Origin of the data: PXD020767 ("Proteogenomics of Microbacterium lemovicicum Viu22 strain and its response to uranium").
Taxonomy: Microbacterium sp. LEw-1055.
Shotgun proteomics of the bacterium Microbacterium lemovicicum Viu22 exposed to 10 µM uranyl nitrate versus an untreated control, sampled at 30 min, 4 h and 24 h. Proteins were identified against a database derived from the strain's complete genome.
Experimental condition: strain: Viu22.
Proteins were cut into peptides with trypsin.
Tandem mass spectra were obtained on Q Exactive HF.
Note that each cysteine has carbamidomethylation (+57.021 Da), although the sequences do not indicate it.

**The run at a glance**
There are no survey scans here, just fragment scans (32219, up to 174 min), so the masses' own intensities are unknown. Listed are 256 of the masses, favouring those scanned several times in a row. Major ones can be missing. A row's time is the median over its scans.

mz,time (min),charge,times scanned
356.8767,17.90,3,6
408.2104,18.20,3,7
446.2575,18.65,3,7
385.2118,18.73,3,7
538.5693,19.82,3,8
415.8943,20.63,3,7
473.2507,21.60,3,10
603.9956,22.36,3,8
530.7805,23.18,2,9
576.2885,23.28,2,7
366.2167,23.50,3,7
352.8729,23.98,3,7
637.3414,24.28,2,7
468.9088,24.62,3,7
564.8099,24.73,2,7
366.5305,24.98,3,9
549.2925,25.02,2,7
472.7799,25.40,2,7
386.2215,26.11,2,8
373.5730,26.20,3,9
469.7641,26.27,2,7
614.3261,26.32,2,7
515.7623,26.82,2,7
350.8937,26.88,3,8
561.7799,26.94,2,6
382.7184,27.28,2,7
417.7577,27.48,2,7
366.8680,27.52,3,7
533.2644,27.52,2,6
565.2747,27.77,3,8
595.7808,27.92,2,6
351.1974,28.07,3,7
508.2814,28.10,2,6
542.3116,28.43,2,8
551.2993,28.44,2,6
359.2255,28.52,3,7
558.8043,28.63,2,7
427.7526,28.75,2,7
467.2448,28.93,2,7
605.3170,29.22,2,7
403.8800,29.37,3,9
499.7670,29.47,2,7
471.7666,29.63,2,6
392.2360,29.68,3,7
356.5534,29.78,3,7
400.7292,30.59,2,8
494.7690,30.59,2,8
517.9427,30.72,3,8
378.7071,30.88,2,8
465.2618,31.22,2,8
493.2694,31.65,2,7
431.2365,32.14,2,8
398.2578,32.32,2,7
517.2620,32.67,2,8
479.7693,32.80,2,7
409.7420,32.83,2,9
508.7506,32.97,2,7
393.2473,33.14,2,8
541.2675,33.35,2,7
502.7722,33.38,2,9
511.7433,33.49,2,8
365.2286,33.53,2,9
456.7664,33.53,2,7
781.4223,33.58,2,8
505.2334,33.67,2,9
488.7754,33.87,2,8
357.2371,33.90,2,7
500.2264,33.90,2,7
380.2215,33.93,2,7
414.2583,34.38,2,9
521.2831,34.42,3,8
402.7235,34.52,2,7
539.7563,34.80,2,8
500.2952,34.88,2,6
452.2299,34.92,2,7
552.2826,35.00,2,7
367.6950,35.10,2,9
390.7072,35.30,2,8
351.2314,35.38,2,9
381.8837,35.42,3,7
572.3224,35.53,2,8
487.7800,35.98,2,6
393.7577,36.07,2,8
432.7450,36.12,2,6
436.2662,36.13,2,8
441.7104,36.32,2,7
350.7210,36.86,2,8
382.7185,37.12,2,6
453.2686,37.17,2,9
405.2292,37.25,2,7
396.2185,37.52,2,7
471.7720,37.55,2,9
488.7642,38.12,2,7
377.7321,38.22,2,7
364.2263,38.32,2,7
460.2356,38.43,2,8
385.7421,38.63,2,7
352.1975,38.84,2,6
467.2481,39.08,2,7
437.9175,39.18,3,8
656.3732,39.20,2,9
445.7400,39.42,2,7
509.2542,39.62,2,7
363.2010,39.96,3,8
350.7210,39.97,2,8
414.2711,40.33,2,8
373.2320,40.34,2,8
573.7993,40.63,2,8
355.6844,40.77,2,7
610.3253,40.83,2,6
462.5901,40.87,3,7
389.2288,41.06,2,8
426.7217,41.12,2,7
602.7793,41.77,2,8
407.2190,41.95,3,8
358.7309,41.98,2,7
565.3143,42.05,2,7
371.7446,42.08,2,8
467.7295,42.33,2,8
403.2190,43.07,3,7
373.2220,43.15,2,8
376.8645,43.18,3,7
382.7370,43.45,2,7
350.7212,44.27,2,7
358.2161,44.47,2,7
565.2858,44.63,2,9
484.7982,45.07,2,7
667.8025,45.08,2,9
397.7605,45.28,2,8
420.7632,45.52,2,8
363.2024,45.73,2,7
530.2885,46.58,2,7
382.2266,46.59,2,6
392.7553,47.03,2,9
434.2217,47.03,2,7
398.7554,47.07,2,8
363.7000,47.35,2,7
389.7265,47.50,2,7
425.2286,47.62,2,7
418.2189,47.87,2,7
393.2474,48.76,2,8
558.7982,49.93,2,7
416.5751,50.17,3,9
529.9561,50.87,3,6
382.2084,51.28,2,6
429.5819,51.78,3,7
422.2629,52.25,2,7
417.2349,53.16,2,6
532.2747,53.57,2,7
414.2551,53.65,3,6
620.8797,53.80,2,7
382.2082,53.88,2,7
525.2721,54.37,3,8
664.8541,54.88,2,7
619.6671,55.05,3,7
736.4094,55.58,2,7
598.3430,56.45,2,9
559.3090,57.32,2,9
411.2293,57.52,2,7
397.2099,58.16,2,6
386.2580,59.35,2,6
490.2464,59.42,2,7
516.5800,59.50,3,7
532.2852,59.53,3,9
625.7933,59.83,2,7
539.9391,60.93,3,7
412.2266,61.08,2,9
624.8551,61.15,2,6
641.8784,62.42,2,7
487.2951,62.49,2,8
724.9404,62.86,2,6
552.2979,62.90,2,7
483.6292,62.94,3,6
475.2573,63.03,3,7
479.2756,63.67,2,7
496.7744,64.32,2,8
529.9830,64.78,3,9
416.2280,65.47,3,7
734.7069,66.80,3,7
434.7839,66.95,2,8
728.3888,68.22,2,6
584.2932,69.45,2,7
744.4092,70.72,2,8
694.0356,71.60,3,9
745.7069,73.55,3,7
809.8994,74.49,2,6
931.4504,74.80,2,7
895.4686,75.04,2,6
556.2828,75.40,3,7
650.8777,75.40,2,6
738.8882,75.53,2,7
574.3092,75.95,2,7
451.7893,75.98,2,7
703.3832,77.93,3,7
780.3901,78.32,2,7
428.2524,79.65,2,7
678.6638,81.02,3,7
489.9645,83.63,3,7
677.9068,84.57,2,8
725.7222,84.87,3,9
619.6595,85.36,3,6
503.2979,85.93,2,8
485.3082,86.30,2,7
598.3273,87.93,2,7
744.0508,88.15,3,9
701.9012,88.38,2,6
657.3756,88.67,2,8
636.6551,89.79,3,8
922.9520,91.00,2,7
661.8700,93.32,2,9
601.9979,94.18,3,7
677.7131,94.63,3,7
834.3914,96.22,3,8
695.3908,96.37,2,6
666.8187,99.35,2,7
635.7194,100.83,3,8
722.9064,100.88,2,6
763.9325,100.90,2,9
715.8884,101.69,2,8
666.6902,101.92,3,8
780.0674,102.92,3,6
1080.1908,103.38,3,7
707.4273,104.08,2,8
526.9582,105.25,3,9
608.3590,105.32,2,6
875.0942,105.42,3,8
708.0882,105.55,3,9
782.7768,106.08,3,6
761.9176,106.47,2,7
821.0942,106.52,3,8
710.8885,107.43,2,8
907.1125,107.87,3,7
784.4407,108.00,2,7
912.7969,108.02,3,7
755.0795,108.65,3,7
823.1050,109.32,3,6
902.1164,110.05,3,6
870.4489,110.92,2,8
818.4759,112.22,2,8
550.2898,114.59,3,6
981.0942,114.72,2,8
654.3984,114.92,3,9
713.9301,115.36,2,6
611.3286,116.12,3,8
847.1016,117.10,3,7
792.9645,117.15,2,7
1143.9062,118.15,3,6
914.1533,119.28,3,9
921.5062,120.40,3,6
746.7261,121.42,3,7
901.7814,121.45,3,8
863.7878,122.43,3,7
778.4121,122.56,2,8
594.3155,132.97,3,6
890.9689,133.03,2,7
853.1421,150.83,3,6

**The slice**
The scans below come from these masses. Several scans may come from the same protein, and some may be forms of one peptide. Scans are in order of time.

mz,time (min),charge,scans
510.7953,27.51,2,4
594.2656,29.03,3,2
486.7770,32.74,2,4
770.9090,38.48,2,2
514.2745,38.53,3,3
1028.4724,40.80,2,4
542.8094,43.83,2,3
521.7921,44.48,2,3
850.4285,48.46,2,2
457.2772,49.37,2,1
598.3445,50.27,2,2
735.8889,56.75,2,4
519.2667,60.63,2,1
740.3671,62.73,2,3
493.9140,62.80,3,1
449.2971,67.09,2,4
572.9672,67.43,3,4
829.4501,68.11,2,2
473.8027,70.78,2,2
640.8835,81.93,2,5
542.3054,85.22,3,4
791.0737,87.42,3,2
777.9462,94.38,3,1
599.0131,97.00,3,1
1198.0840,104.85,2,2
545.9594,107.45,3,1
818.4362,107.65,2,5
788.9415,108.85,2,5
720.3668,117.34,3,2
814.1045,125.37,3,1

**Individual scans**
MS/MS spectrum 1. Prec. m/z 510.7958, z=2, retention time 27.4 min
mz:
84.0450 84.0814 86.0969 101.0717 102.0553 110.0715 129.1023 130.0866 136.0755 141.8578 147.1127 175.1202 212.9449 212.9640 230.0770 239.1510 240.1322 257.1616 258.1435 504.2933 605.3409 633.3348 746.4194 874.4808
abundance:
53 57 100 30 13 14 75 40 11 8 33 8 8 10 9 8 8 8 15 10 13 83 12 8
Assigned peaks: 147.1127 y1 +K, 504.2933 b4, 633.3348 b5 +E, 746.4194 b6 +I, 874.4808 b7 +Q, 129.1023 y1-H2O, 130.0866 y1-NH3, 257.1616 y2-H2O, 258.1435 y2-NH3, 605.3409 a5, 84.0450 Imm-E-H2O, 84.0814 Imm-K-NH3, 86.0969 Imm-L/I, 101.0717 Imm-Q, 102.0553 Imm-E, 136.0755 Imm-Y
Peptide candidates: {"RLAYEIQK": "90%"}
Protein: 30S ribosomal protein S6 (rpsF, A0ACD4B662, Microbacterium maritypicum)

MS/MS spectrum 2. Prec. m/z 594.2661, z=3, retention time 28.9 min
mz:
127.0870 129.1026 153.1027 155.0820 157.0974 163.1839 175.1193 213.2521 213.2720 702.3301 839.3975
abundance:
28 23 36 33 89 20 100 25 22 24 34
Assigned peaks: 175.1193 y1 +R, 702.3301 y6, 839.3975 y7 +H, 157.0974 b2 +VG, 129.1026 a2, 127.0870 GP-CO internal, 155.0820 GP internal
Peptide candidates: {"VGAGPMGEQDHGFHADR": "90%"}
Protein: RNA polymerase-binding protein RbpA (rbpA, A0A147EZW9, Microbacterium testaceum)

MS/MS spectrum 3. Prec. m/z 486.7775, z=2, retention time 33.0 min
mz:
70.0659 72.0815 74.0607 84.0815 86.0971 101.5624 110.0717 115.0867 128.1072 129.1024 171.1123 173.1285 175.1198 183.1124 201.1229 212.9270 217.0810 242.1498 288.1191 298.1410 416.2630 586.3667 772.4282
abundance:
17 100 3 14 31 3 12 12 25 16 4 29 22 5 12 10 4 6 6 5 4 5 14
Assigned peaks: 175.1198 y1 +R, 416.2630 y4 +AVA, 586.3667 y6 +VA, 772.4282 y8 +DA, 201.1229 b2 +VT, 183.1124 b2-H2O, 298.1410 b3-H2O, 173.1285 a2, 171.1123 AV internal, 217.0810 TD internal, 242.1498 AVA internal, 288.1191 TDA internal, 72.0815 Imm-V, 74.0607 Imm-T
Peptide candidates: {"VTDAVAAVAR": "90%"}

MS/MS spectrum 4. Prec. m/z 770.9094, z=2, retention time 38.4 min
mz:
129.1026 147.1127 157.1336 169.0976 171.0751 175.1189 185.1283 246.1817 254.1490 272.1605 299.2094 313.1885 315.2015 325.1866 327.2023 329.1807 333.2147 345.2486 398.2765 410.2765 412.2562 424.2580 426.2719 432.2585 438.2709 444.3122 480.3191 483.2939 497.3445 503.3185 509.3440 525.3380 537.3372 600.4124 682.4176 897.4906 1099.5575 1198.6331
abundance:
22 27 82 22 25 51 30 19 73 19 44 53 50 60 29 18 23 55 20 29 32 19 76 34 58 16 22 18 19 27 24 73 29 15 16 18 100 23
Assigned peaks: 175.1189 y1 +R, 432.2585 y4 +ASV, 897.4906 y8, 1099.5575 y10 +SD, 185.1283 b2 +AL, 272.1605 b3 +S, 254.1490 b3-H2O, 325.1866 b4-H2O, 424.2580 b5-H2O, 157.1336 a2
Peptide candidates: {"ALSAVSDQSHIASVR": "99%"}

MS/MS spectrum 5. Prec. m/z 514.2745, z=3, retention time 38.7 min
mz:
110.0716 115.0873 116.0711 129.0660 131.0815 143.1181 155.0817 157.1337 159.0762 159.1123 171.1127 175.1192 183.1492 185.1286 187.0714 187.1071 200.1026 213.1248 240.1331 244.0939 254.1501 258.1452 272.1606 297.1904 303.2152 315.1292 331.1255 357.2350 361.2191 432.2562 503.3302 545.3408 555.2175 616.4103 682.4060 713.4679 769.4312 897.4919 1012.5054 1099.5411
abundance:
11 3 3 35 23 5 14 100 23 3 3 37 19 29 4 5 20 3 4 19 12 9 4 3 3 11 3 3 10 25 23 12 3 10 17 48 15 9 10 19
The same neutral mass as scan 4, at another charge and at about the same time. The peaks in common include that scan's b2, b3, y1, y4, y8 and y10.
Assigned peaks: 175.1192 y1 +R, 361.2191 y3 +SV, 432.2562 y4 +A, 545.3408 y5 +I, 682.4060 y6 +H, 769.4312 y7 +S, 897.4919 y8 +Q, 1099.5411 y10 +SD, 185.1286 b2 +AL, 272.1606 b3 +S, 254.1501 b3-H2O, 157.1337 a2, 131.0815 SA-CO internal, 143.1181 AV-CO internal, 159.0762 SA internal, 159.1123 VS-CO internal, 171.1127 AV internal, 187.1071 VS internal, 240.1331 SAV-H2O internal, 244.0939 DQ internal, 258.1452 SAV internal, 331.1255 SDQ internal, 110.0716 Imm-H
Peptide candidates: {"ALSAVSDQSHIASVR": "99%"}

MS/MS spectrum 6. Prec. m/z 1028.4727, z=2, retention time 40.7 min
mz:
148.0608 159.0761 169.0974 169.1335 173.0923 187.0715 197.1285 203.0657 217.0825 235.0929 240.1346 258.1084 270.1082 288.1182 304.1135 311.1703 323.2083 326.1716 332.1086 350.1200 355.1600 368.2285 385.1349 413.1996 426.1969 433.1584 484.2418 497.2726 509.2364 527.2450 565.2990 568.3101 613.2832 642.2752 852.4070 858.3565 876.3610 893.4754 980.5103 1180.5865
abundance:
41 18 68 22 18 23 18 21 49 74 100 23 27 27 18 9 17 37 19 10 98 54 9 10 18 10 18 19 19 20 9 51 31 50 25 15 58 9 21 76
Assigned peaks: 148.0608 y1 +E, 235.0929 y2 +S, 350.1200 y3 +D, 876.3610 y9, 497.2726 b5, 568.3101 b6 +A, 893.4754 b9 +PVE, 980.5103 b10 +S, 1180.5865 b12 +AE, 217.0825 y2-H2O, 332.1086 y3-H2O, 433.1584 y4-H2O, 858.3565 y9-H2O, 311.1703 b3-H2O, 173.0923 a2, 240.1346 PAA internal, 258.1084 AAD internal, 270.1082 ESA-H2O internal, 288.1182 ESA internal, 304.1135 TDS internal, 326.1716 PVE internal, 355.1600 PAAD internal, 368.2285 KPAA internal, 426.1969 PAADA internal, 484.2418 PVESA internal, 527.2450 PAADAT internal, 565.2990 PAAPVE internal, 613.2832 PVESAE internal
Peptide candidates: {"AEKPAAPVESAEPAADATDSE": "90%"}

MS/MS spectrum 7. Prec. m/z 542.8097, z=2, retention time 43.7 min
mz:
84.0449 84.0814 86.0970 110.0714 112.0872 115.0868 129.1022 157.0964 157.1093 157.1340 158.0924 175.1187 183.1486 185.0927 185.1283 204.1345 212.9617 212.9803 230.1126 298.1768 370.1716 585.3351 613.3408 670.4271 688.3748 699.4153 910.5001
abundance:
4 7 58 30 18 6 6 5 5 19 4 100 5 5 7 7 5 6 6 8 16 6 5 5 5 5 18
Assigned peaks: 175.1187 y1 +R, 688.3748 y7, 185.0927 b2 +SP, 298.1768 b3 +L, 910.5001 b10, 157.1093 y1-H2O, 158.0924 y1-NH3, 613.3408 y6-H2O, 157.0964 a2, 84.0449 Imm-Q-NH3, 86.0970 Imm-L/I, 112.0872 Imm-R-NH3
Peptide candidates: {"SPLVGIGQSAR": "35%", "RLEVSLPDR": "25%"}
Protein: a variant or close relative of ATP-dependent helicase (F6W70_02595, A0AAD3X352, Microbacterium maritypicum), if the peptide is right

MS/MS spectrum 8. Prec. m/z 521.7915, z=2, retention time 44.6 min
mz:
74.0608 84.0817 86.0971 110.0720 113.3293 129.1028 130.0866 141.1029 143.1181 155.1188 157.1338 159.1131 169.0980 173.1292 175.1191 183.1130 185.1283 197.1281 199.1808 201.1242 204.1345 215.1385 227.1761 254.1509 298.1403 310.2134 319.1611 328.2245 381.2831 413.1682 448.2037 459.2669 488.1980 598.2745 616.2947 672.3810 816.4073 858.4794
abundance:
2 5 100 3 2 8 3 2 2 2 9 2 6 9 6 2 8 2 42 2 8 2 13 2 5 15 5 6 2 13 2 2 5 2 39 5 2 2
Assigned peaks: 204.1345 y2 +GK, 319.1611 y3 +D, 448.2037 y4 +E, 616.2947 y6 +PA, 816.4073 y8 +TV, 227.1761 b2 +LL, 328.2245 b3 +T, 129.1028 y1-H2O, 130.0866 y1-NH3, 310.2134 b3-H2O, 199.1808 a2, 141.1029 PA-CO internal, 169.0980 PA internal, 173.1292 TV-CO internal, 183.1130 TV-H2O internal, 197.1281 VP internal, 201.1242 TV internal, 215.1385 LT internal, 298.1403 PAE internal, 413.1682 PAED internal, 74.0608 Imm-T, 84.0817 Imm-K-NH3, 86.0971 Imm-L/I
Peptide candidates: {"LLTVPAEDGK": "99%"}

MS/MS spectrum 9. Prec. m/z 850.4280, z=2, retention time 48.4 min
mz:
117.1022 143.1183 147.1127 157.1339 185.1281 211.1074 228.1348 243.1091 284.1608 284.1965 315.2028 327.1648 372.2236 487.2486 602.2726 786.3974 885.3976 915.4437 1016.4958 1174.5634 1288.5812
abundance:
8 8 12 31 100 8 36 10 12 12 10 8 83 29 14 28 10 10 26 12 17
Assigned peaks: 147.1127 y1 +K, 315.2028 y3 +PA, 372.2236 y4 +G, 487.2486 y5 +D, 602.2726 y6 +D, 786.3974 y8 +AL, 915.4437 y9 +E, 1016.4958 y10 +T, 1174.5634 y12 +GT, 1288.5812 y13 +N, 185.1281 b2 +LA, 284.1965 b3 +V, 157.1339 a2, 228.1348 VQ internal, 243.1091 QN internal
Peptide candidates: {"LAVQNGTTEALDDGPAK": "99%"}

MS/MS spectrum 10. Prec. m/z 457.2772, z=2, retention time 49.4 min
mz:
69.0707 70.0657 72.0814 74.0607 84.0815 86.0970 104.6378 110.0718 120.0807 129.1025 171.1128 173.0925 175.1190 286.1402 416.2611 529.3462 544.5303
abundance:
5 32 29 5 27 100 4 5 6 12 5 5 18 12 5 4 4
Assigned peaks: 175.1190 y1 +R, 416.2611 y4 +VAA, 529.3462 y5 +L, 171.1128 b2 +IG, 286.1402 b3 +D, 72.0814 Imm-V, 86.0970 Imm-L/I
Peptide candidates: {"IGDVLVAAR": "99%"}
Protein: Alkaline phosphatase family protein (MTE01_15460, A0A4Y3QKK6, Microbacterium testaceum)

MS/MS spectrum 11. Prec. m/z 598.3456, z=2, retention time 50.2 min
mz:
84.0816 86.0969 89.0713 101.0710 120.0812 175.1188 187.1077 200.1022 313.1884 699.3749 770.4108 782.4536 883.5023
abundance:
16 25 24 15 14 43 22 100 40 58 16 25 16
Assigned peaks: 175.1188 y1 +R, 699.3749 y7, 770.4108 y8 +A, 883.5023 y9 +L, 200.1022 b2 +AQ, 313.1884 b3 +L, 86.0969 Imm-L/I, 101.0710 Imm-Q
Peptide candidates: {"AQLLAPEAGVAR": "90%"}

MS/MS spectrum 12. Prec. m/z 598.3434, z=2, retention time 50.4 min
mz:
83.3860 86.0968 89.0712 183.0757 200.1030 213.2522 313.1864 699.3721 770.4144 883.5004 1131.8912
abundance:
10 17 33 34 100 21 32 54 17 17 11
The same precursor as scan 11 and at about the same time. Shared peaks include that scan's b2, b3, y7, y8 and y9.
Assigned peaks: 699.3721 y7, 770.4144 y8 +A, 883.5004 y9 +L, 200.1030 b2 +AQ, 313.1864 b3 +L, 183.0757 b2-NH3, 86.0968 Imm-L/I
Peptide candidates: {"AQLLAPEAGVAR": "90%"}

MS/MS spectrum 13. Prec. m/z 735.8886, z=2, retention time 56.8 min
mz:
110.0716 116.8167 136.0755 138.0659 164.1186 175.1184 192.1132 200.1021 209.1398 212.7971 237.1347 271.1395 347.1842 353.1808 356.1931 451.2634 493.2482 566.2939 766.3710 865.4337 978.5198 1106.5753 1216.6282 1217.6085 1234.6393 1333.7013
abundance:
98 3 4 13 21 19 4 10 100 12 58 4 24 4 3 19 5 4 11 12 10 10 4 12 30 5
Assigned peaks: 175.1184 y1 +R, 451.2634 y3 +YL, 566.2939 y4 +D, 766.3710 y6 +AE, 865.4337 y7 +V, 978.5198 y8 +L, 1106.5753 y9 +Q, 1234.6393 y10 +Q, 1333.7013 y11 +V, 237.1347 b2 +HV, 493.2482 b4 +QQ, 1216.6282 y10-H2O, 1217.6085 y10-NH3, 347.1842 b3-H2O, 209.1398 a2, 356.1931 VQQ internal, 110.0716 Imm-H, 136.0755 Imm-Y
Peptide candidates: {"HVQQLVAEDYLR": "99%"}
Protein: a variant or close relative of Isocitrate dehydrogenase [NADP] (NS220_11860, A0A147EVQ0, Microbacterium testaceum)

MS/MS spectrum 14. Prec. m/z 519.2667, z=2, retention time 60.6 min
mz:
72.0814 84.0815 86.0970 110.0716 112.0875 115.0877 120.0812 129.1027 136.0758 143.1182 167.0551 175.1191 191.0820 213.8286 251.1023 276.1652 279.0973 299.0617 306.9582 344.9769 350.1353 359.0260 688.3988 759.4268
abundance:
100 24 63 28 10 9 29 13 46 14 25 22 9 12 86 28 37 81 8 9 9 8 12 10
Assigned peaks: 175.1191 y1 +R, 276.1652 y2 +T, 688.3988 y6, 759.4268 y7 +A, 279.0973 b2 +DY, 350.1353 b3 +A, 251.1023 a2, 72.0814 Imm-V, 86.0970 Imm-L/I, 112.0875 Imm-R-NH3, 136.0758 Imm-Y
Peptide candidates: {"DYAAVLETR": "99%"}

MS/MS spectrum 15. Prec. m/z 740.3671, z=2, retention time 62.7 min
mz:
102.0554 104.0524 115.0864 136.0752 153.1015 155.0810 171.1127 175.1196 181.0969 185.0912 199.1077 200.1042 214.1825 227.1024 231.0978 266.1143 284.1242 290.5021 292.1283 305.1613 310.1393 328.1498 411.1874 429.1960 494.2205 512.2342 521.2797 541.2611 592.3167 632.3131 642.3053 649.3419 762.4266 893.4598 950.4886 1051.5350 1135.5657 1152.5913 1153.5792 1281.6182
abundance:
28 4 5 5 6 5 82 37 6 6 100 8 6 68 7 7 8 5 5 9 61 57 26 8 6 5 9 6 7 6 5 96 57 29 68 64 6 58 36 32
Assigned peaks: 175.1196 y1 +R, 521.2797 y4 +AQF, 592.3167 y5 +A, 649.3419 y6 +G, 762.4266 y7 +I, 893.4598 y8 +M, 950.4886 y9 +G, 1051.5350 y10 +T, 1152.5913 y11 +T, 1281.6182 y12 +E, 199.1077 b2 +TP, 328.1498 b3 +E, 429.1960 b4 +T, 305.1613 y2-NH3, 632.3131 y6-NH3, 1135.5657 y11-NH3, 181.0969 b2-H2O, 310.1393 b3-H2O, 411.1874 b4-H2O, 512.2342 b5-H2O, 171.1127 a2, 200.1042 AQ internal, 227.1024 PE internal, 231.0978 ET internal, 102.0554 Imm-E, 104.0524 Imm-M
Peptide candidates: {"TPETTGMIGAAQFR": "99%"}

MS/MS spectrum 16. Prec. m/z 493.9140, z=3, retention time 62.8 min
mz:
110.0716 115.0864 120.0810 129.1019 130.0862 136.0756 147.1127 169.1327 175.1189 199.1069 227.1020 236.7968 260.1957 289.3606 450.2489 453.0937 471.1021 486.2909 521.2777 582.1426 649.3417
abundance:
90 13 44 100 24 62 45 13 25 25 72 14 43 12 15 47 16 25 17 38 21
Same neutral mass as scan 15, at another charge and at about the same time. The peaks in common include scan 15's b2, y1, y4 and y6.
Assigned peaks: 175.1189 y1 +R, 450.2489 y3 +QF, 521.2777 y4 +A, 649.3417 y6 +GA, 199.1069 b2 +TP, 120.0810 Imm-F
Peptide candidates: {"TPETTGMIGAAQFR": "90%"}

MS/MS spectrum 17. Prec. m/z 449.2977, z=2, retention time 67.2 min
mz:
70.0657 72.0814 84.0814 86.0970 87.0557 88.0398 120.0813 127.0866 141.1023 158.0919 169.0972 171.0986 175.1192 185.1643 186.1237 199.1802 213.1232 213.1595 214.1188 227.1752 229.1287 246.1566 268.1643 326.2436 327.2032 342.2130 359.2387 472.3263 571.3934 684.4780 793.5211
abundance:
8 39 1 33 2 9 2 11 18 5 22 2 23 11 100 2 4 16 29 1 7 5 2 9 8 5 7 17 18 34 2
Assigned peaks: 175.1192 y1 +R, 246.1566 y2 +A, 359.2387 y3 +I, 472.3263 y4 +I, 571.3934 y5 +V, 684.4780 y6 +L, 214.1188 b2 +NV, 327.2032 b3 +L, 158.0919 y1-NH3, 229.1287 y2-NH3, 342.2130 y3-NH3, 87.0557 a1, 186.1237 a2, 185.1643 VL-CO internal, 199.1802 II-CO internal, 213.1595 VL internal, 227.1752 II internal, 326.2436 LVI internal, 72.0814 Imm-V, 86.0970 Imm-L/I
Peptide candidates: {"NVLVIIAR": "99%"}

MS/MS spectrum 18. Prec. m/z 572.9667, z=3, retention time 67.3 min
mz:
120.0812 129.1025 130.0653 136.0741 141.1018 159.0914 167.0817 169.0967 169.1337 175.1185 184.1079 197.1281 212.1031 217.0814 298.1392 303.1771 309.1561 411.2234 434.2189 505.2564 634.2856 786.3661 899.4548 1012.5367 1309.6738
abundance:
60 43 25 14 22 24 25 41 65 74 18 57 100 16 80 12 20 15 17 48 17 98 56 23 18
Assigned peaks: 175.1185 y1 +R, 303.1771 y2 +Q, 434.2189 y3 +M, 505.2564 y4 +A, 786.3661 y7 +GSH, 899.4548 y8 +L, 1012.5367 y9 +L, 1309.6738 y12 +PAE, 197.1281 b2 +VP, 169.1337 a2, 141.1018 PA-CO internal, 169.0967 PA internal, 184.1079 PN-CO internal, 212.1031 PN internal, 298.1392 PAE internal, 309.1561 PPN internal, 411.2234 PAEL internal
Peptide candidates: {"VPPNPAELLGSHAMQR": "99%"}

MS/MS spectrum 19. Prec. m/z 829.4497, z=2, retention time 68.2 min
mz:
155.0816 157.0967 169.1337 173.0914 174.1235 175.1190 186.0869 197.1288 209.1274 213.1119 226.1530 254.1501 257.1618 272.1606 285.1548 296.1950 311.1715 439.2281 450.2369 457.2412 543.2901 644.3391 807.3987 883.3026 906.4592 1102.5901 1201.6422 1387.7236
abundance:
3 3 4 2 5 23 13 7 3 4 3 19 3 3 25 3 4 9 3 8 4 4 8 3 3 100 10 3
Assigned peaks: 175.1190 y1 +R, 543.2901 y5, 644.3391 y6 +T, 807.3987 y7 +Y, 906.4592 y8 +V, 1102.5901 y10 +PV, 173.0914 b2 +AT, 272.1606 b3 +V, 457.2412 b5 +GQ, 155.0816 b2-H2O, 254.1501 b3-H2O, 311.1715 b4-H2O, 439.2281 b5-H2O, 157.0967 VG internal, 169.1337 VP-CO internal, 186.0869 GQ internal, 197.1288 VP internal, 285.1548 VGQ internal, 296.1950 VPV internal
Peptide candidates: {"ATVGQVPVVYTGPVDR": "99%"}
Protein: UDP-galactopyranose mutase (MTE01_03540, A0A4Y3QHL9, Microbacterium testaceum)

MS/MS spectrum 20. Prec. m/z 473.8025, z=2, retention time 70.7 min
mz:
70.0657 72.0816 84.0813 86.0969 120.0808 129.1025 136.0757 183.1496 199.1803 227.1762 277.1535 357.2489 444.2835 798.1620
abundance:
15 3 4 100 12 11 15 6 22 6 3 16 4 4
Assigned peaks: 357.2489 y3 +PLK, 444.2835 y4 +S, 227.1762 b2 +IL, 129.1025 y1-H2O, 199.1803 a2, 277.1535 LY internal, 70.0657 Imm-P, 84.0813 Imm-K-NH3, 86.0969 Imm-L/I, 136.0757 Imm-Y
Peptide candidates: {"ILYISPLK": "90%"}
Protein: ATP-dependent helicase (F6W70_02595, A0AAD3X352, Microbacterium maritypicum)

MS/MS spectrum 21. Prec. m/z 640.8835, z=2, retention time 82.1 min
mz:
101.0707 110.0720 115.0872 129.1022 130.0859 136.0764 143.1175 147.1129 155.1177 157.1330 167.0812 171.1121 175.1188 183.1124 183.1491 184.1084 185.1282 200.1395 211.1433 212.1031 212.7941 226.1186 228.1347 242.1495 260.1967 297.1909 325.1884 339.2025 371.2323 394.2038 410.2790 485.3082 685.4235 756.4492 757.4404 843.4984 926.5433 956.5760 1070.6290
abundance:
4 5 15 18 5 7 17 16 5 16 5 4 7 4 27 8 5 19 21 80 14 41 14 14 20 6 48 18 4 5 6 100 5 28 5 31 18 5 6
Assigned peaks: 147.1129 y1 +K, 260.1967 y2 +L, 485.3082 y4 +PQ, 685.4235 y6 +SI, 756.4492 y7 +A, 843.4984 y8 +S, 956.5760 y9 +I, 1070.6290 y10 +N, 211.1433 b2 +LP, 325.1884 b3 +N, 129.1022 y1-H2O, 130.0859 y1-NH3, 371.2323 y3-NH3, 183.1491 a2, 297.1909 a3, 184.1084 PN-CO internal, 200.1395 NI-CO internal, 212.1031 PN internal, 226.1186 PQ internal, 228.1347 NI internal, 242.1495 QL internal, 339.2025 IPQ internal, 101.0707 Imm-Q
Peptide candidates: {"LPNISASIPQLK": "99%"}
Protein: Isocitrate dehydrogenase [NADP] (NS220_11860, A0A147EVQ0, Microbacterium testaceum)

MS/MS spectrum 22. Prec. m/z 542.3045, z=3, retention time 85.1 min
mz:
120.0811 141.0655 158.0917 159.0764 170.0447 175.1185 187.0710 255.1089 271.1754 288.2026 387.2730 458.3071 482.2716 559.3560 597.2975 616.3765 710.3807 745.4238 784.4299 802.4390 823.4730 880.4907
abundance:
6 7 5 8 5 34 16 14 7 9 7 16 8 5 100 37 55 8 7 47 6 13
Assigned peaks: 175.1185 y1 +R, 288.2026 y2 +I, 387.2730 y3 +V, 458.3071 y4 +A, 559.3560 y5 +T, 616.3765 y6 +G, 745.4238 y7 +E, 802.4390 y8 +G, 482.2716 b4, 597.2975 b5 +D, 710.3807 b6 +I, 823.4730 b7 +L, 880.4907 b8 +G, 158.0917 y1-NH3, 271.1754 y2-NH3, 784.4299 y8-H2O, 255.1089 b2-NH3, 141.0655 GT-H2O internal, 159.0764 GT internal, 187.0710 GE internal
Peptide candidates: {"DRPLDILGEGTAVIR": "99%"}

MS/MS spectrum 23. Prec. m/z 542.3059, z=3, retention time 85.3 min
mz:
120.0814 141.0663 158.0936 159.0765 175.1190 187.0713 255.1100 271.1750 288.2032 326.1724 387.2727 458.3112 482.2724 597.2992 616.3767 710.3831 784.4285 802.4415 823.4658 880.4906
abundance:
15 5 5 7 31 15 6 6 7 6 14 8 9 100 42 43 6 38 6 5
Same precursor as scan 22 and at about the same time. Shared peaks include scan 22's b7, b8, y1, y2, y3, y4, y6 and y8.
Assigned peaks: 175.1190 y1 +R, 288.2032 y2 +I, 387.2727 y3 +V, 458.3112 y4 +A, 616.3767 y6 +GT, 802.4415 y8 +GE, 482.2724 b4, 597.2992 b5 +D, 710.3831 b6 +I, 823.4658 b7 +L, 880.4906 b8 +G, 158.0936 y1-NH3, 271.1750 y2-NH3, 784.4285 y8-H2O, 255.1100 b2-NH3, 141.0663 GT-H2O internal, 159.0765 GT internal, 187.0713 GE internal, 326.1724 PLD internal
Peptide candidates: {"DRPLDILGEGTAVIR": "99%"}

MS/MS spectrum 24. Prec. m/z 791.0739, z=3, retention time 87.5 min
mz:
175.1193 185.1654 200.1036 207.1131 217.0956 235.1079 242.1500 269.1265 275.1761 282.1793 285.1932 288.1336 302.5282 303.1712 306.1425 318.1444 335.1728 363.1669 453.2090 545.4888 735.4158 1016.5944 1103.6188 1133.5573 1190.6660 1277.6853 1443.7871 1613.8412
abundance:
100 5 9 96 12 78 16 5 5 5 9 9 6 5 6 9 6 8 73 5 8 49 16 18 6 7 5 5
Assigned peaks: 175.1193 y1 +R, 453.2090 y3 +YD, 1133.5573 y9, 235.1079 b2 +YA, 306.1425 b3 +A, 363.1669 b4 +G, 217.0956 b2-H2O, 288.1336 b3-H2O, 207.1131 a2, 335.1728 a4, 200.1036 AAG internal, 242.1500 AGL internal
Peptide candidates: {"YAAGLSASTFLRPQQVIDYDR": "90%"}

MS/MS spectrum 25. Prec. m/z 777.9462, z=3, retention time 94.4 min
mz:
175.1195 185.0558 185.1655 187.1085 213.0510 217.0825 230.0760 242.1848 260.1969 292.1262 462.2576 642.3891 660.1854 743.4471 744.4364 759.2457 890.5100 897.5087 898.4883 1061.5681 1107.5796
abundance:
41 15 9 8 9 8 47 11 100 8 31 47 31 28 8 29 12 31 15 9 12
Assigned peaks: nothing assigned
Peptide candidates: no peptide assigned

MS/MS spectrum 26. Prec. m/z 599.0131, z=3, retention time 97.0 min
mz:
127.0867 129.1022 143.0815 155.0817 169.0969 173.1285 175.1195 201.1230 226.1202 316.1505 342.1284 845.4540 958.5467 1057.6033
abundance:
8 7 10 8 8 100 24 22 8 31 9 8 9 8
Assigned peaks: 175.1195 y1 +R, 845.4540 y7, 958.5467 y8 +L, 1057.6033 y9 +V, 143.0815 b2 +AA, 226.1202 GPA internal
Peptide candidates: {"AAVGPATAVVLLSHVAYR": "90%"}

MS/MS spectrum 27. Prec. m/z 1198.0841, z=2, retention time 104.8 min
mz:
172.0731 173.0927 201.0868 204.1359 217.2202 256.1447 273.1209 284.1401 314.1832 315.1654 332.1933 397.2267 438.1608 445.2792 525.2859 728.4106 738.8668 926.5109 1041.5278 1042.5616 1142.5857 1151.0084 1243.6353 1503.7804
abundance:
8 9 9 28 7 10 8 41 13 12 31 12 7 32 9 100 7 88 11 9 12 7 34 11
Assigned peaks: 204.1359 y2 +GK, 332.1933 y3 +Q, 445.2792 y4 +L, 728.4106 y6 +PW, 926.5109 y8 +PT, 1041.5278 y9 +D, 1142.5857 y10 +T, 1243.6353 y11 +T, 1503.7804 y13 +FI, 201.0868 b2 +AE, 314.1832 y3-H2O, 315.1654 y3-NH3, 173.0927 a2, 172.0731 NG internal, 256.1447 PW-CO internal, 273.1209 GTN internal, 284.1401 PW internal, 397.2267 PWL internal, 525.2859 PWLQ internal
Peptide candidates: {"AEGTNGSQFFITTDPTPWLQGK": "90%"}
Protein: Peptidyl-prolyl cis-trans isomerase (DC432_03995, A0A2T7WUV7, Microbacterium testaceum)

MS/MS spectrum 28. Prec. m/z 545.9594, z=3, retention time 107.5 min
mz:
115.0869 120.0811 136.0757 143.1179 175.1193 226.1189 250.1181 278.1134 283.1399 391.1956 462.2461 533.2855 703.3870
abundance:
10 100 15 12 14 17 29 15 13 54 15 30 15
Assigned peaks: 175.1193 y1 +R, 462.2461 y3 +WT, 533.2855 y4 +A, 703.3870 y6 +AV, 278.1134 b2 +NY, 391.1956 b3 +L, 250.1181 a2, 226.1189 PQ internal, 283.1399 PQG internal, 120.0811 Imm-F, 136.0757 Imm-Y
Peptide candidates: {"NYLIPQGFAVAWTR": "90%"}

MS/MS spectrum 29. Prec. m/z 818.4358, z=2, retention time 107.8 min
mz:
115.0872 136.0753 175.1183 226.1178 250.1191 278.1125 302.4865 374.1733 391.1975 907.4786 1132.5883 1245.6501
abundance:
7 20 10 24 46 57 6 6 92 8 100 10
The same neutral mass as scan 28, at another charge and at about the same time. Recurring here: that scan's b2, b3 and y1.
Assigned peaks: 175.1183 y1 +R, 907.4786 y8, 1132.5883 y10 +PQ, 278.1125 b2 +NY, 391.1975 b3 +L, 374.1733 b3-NH3, 250.1191 a2, 226.1178 PQ internal, 136.0753 Imm-Y
Peptide candidates: {"NYLIPQGFAVAWTR": "90%"}

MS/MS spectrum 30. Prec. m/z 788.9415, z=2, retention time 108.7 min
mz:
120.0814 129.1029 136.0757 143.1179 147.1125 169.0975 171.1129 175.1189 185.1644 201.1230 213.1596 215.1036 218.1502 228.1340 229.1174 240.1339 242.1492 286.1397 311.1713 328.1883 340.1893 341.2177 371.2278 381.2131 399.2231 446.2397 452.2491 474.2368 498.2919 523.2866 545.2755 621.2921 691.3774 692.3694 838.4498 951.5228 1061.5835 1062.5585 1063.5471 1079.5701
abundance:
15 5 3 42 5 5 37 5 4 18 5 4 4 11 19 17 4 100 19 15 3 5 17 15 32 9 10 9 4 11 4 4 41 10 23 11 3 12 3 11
Assigned peaks: 147.1125 y1 +K, 218.1502 y2 +A, 381.2131 y3 +Y, 452.2491 y4 +A, 523.2866 y5 +A, 691.3774 y7 +PA, 838.4498 y8 +F, 951.5228 y9 +L, 171.1129 b2 +AV, 286.1397 b3 +D, 399.2231 b4 +L, 498.2919 b5 +V, 129.1029 y1-H2O, 201.1230 y2-NH3, 1062.5585 y10-NH3, 143.1179 a2, 371.2278 a4, 169.0975 PA internal, 185.1644 LV-CO internal, 213.1596 LV internal, 215.1036 VD internal, 228.1340 VQ internal, 229.1174 DL internal, 240.1339 PAA internal, 242.1492 QL internal, 311.1713 PAAA internal, 328.1883 VDL internal, 341.2177 LVQ internal, 474.2368 PAAAY internal, 545.2755 PAAAYA internal, 120.0814 Imm-F, 136.0757 Imm-Y
Peptide candidates: {"AVDLVQLFPAAAYAK": "99%"}
Protein: HTH OST-type domain-containing protein (MTE01_09140, A0A4Y3QJ94, Microbacterium testaceum)

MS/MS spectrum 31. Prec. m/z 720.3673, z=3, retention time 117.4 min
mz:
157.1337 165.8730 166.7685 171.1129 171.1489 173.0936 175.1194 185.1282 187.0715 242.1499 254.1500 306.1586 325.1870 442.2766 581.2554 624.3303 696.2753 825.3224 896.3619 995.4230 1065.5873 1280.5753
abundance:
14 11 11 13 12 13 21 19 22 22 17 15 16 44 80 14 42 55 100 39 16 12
Assigned peaks: 175.1194 y1 +R, 306.1586 y2 +M, 581.2554 y5 +GSM, 696.2753 y6 +D, 825.3224 y7 +E, 896.3619 y8 +A, 995.4230 y9 +V, 1280.5753 y12 +GEV, 185.1282 b2 +LA, 242.1499 b3 +G, 1065.5873 b12, 157.1337 a2, 171.1129 GL internal, 187.0715 GE internal, 254.1500 PVG internal, 325.1870 PVGA internal
Peptide candidates: {"LAGLSPVGAIGEVVAEDGSMMR": "99%"}

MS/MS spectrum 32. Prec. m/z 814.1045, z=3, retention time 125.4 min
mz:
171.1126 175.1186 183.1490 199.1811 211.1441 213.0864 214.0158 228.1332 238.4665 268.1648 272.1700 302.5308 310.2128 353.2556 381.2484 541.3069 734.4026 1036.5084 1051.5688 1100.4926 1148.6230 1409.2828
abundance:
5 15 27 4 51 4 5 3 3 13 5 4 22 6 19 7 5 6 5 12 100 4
Assigned peaks: nothing assigned
Peptide candidates: no confident match

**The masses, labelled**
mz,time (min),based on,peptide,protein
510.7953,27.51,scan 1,RLAYEIQK,rpsF
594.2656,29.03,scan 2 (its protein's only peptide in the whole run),VGAGPMGEQDHGFHADR,rbpA (rests on one peptide)
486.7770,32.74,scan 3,VTDAVAAVAR,-
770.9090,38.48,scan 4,ALSAVSDQSHIASVR,-
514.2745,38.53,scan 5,ALSAVSDQSHIASVR,-
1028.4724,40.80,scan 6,AEKPAAPVESAEPAADATDSE,-
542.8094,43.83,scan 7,SPLVGIGQSAR (only a guess),"a variant or close relative of ATP-dependent helicase (A0AAD3X352), if the peptide is right"
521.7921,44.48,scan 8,LLTVPAEDGK,-
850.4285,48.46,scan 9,LAVQNGTTEALDDGPAK,-
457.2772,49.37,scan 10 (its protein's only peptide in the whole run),IGDVLVAAR,Alkaline phosphatase family protein (A0A4Y3QKK6) (rests on one peptide)
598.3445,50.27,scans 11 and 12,AQLLAPEAGVAR,-
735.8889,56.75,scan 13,HVQQLVAEDYLR,a variant or close relative of Isocitrate dehydrogenase [NADP] (A0A147EVQ0)
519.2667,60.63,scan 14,DYAAVLETR,-
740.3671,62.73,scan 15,TPETTGMIGAAQFR,-
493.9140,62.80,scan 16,TPETTGMIGAAQFR,-
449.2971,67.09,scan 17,NVLVIIAR,-
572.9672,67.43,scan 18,VPPNPAELLGSHAMQR,-
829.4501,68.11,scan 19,ATVGQVPVVYTGPVDR,UDP-galactopyranose mutase (A0A4Y3QHL9)
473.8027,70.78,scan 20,ILYISPLK,ATP-dependent helicase (A0AAD3X352)
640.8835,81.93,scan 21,LPNISASIPQLK,Isocitrate dehydrogenase [NADP] (A0A147EVQ0)
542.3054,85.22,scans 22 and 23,DRPLDILGEGTAVIR,-
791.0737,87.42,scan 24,YAAGLSASTFLRPQQVIDYDR,-
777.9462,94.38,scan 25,no label,-
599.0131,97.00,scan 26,AAVGPATAVVLLSHVAYR,-
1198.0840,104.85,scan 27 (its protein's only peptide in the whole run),AEGTNGSQFFITTDPTPWLQGK,Peptidyl-prolyl cis-trans isomerase (A0A2T7WUV7) (rests on one peptide)
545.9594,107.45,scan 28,NYLIPQGFAVAWTR,-
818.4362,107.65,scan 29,NYLIPQGFAVAWTR,-
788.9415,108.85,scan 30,AVDLVQLFPAAAYAK,HTH OST-type domain-containing protein (A0A4Y3QJ94)
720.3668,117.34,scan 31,LAGLSPVGAIGEVVAEDGSMMR,-
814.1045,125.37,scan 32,no label,-

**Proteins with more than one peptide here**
- Scans 13 and 21: 2 peptides of Isocitrate dehydrogenase [NADP] (NS220_11860, A0A147EVQ0, Microbacterium testaceum) or of its close relatives.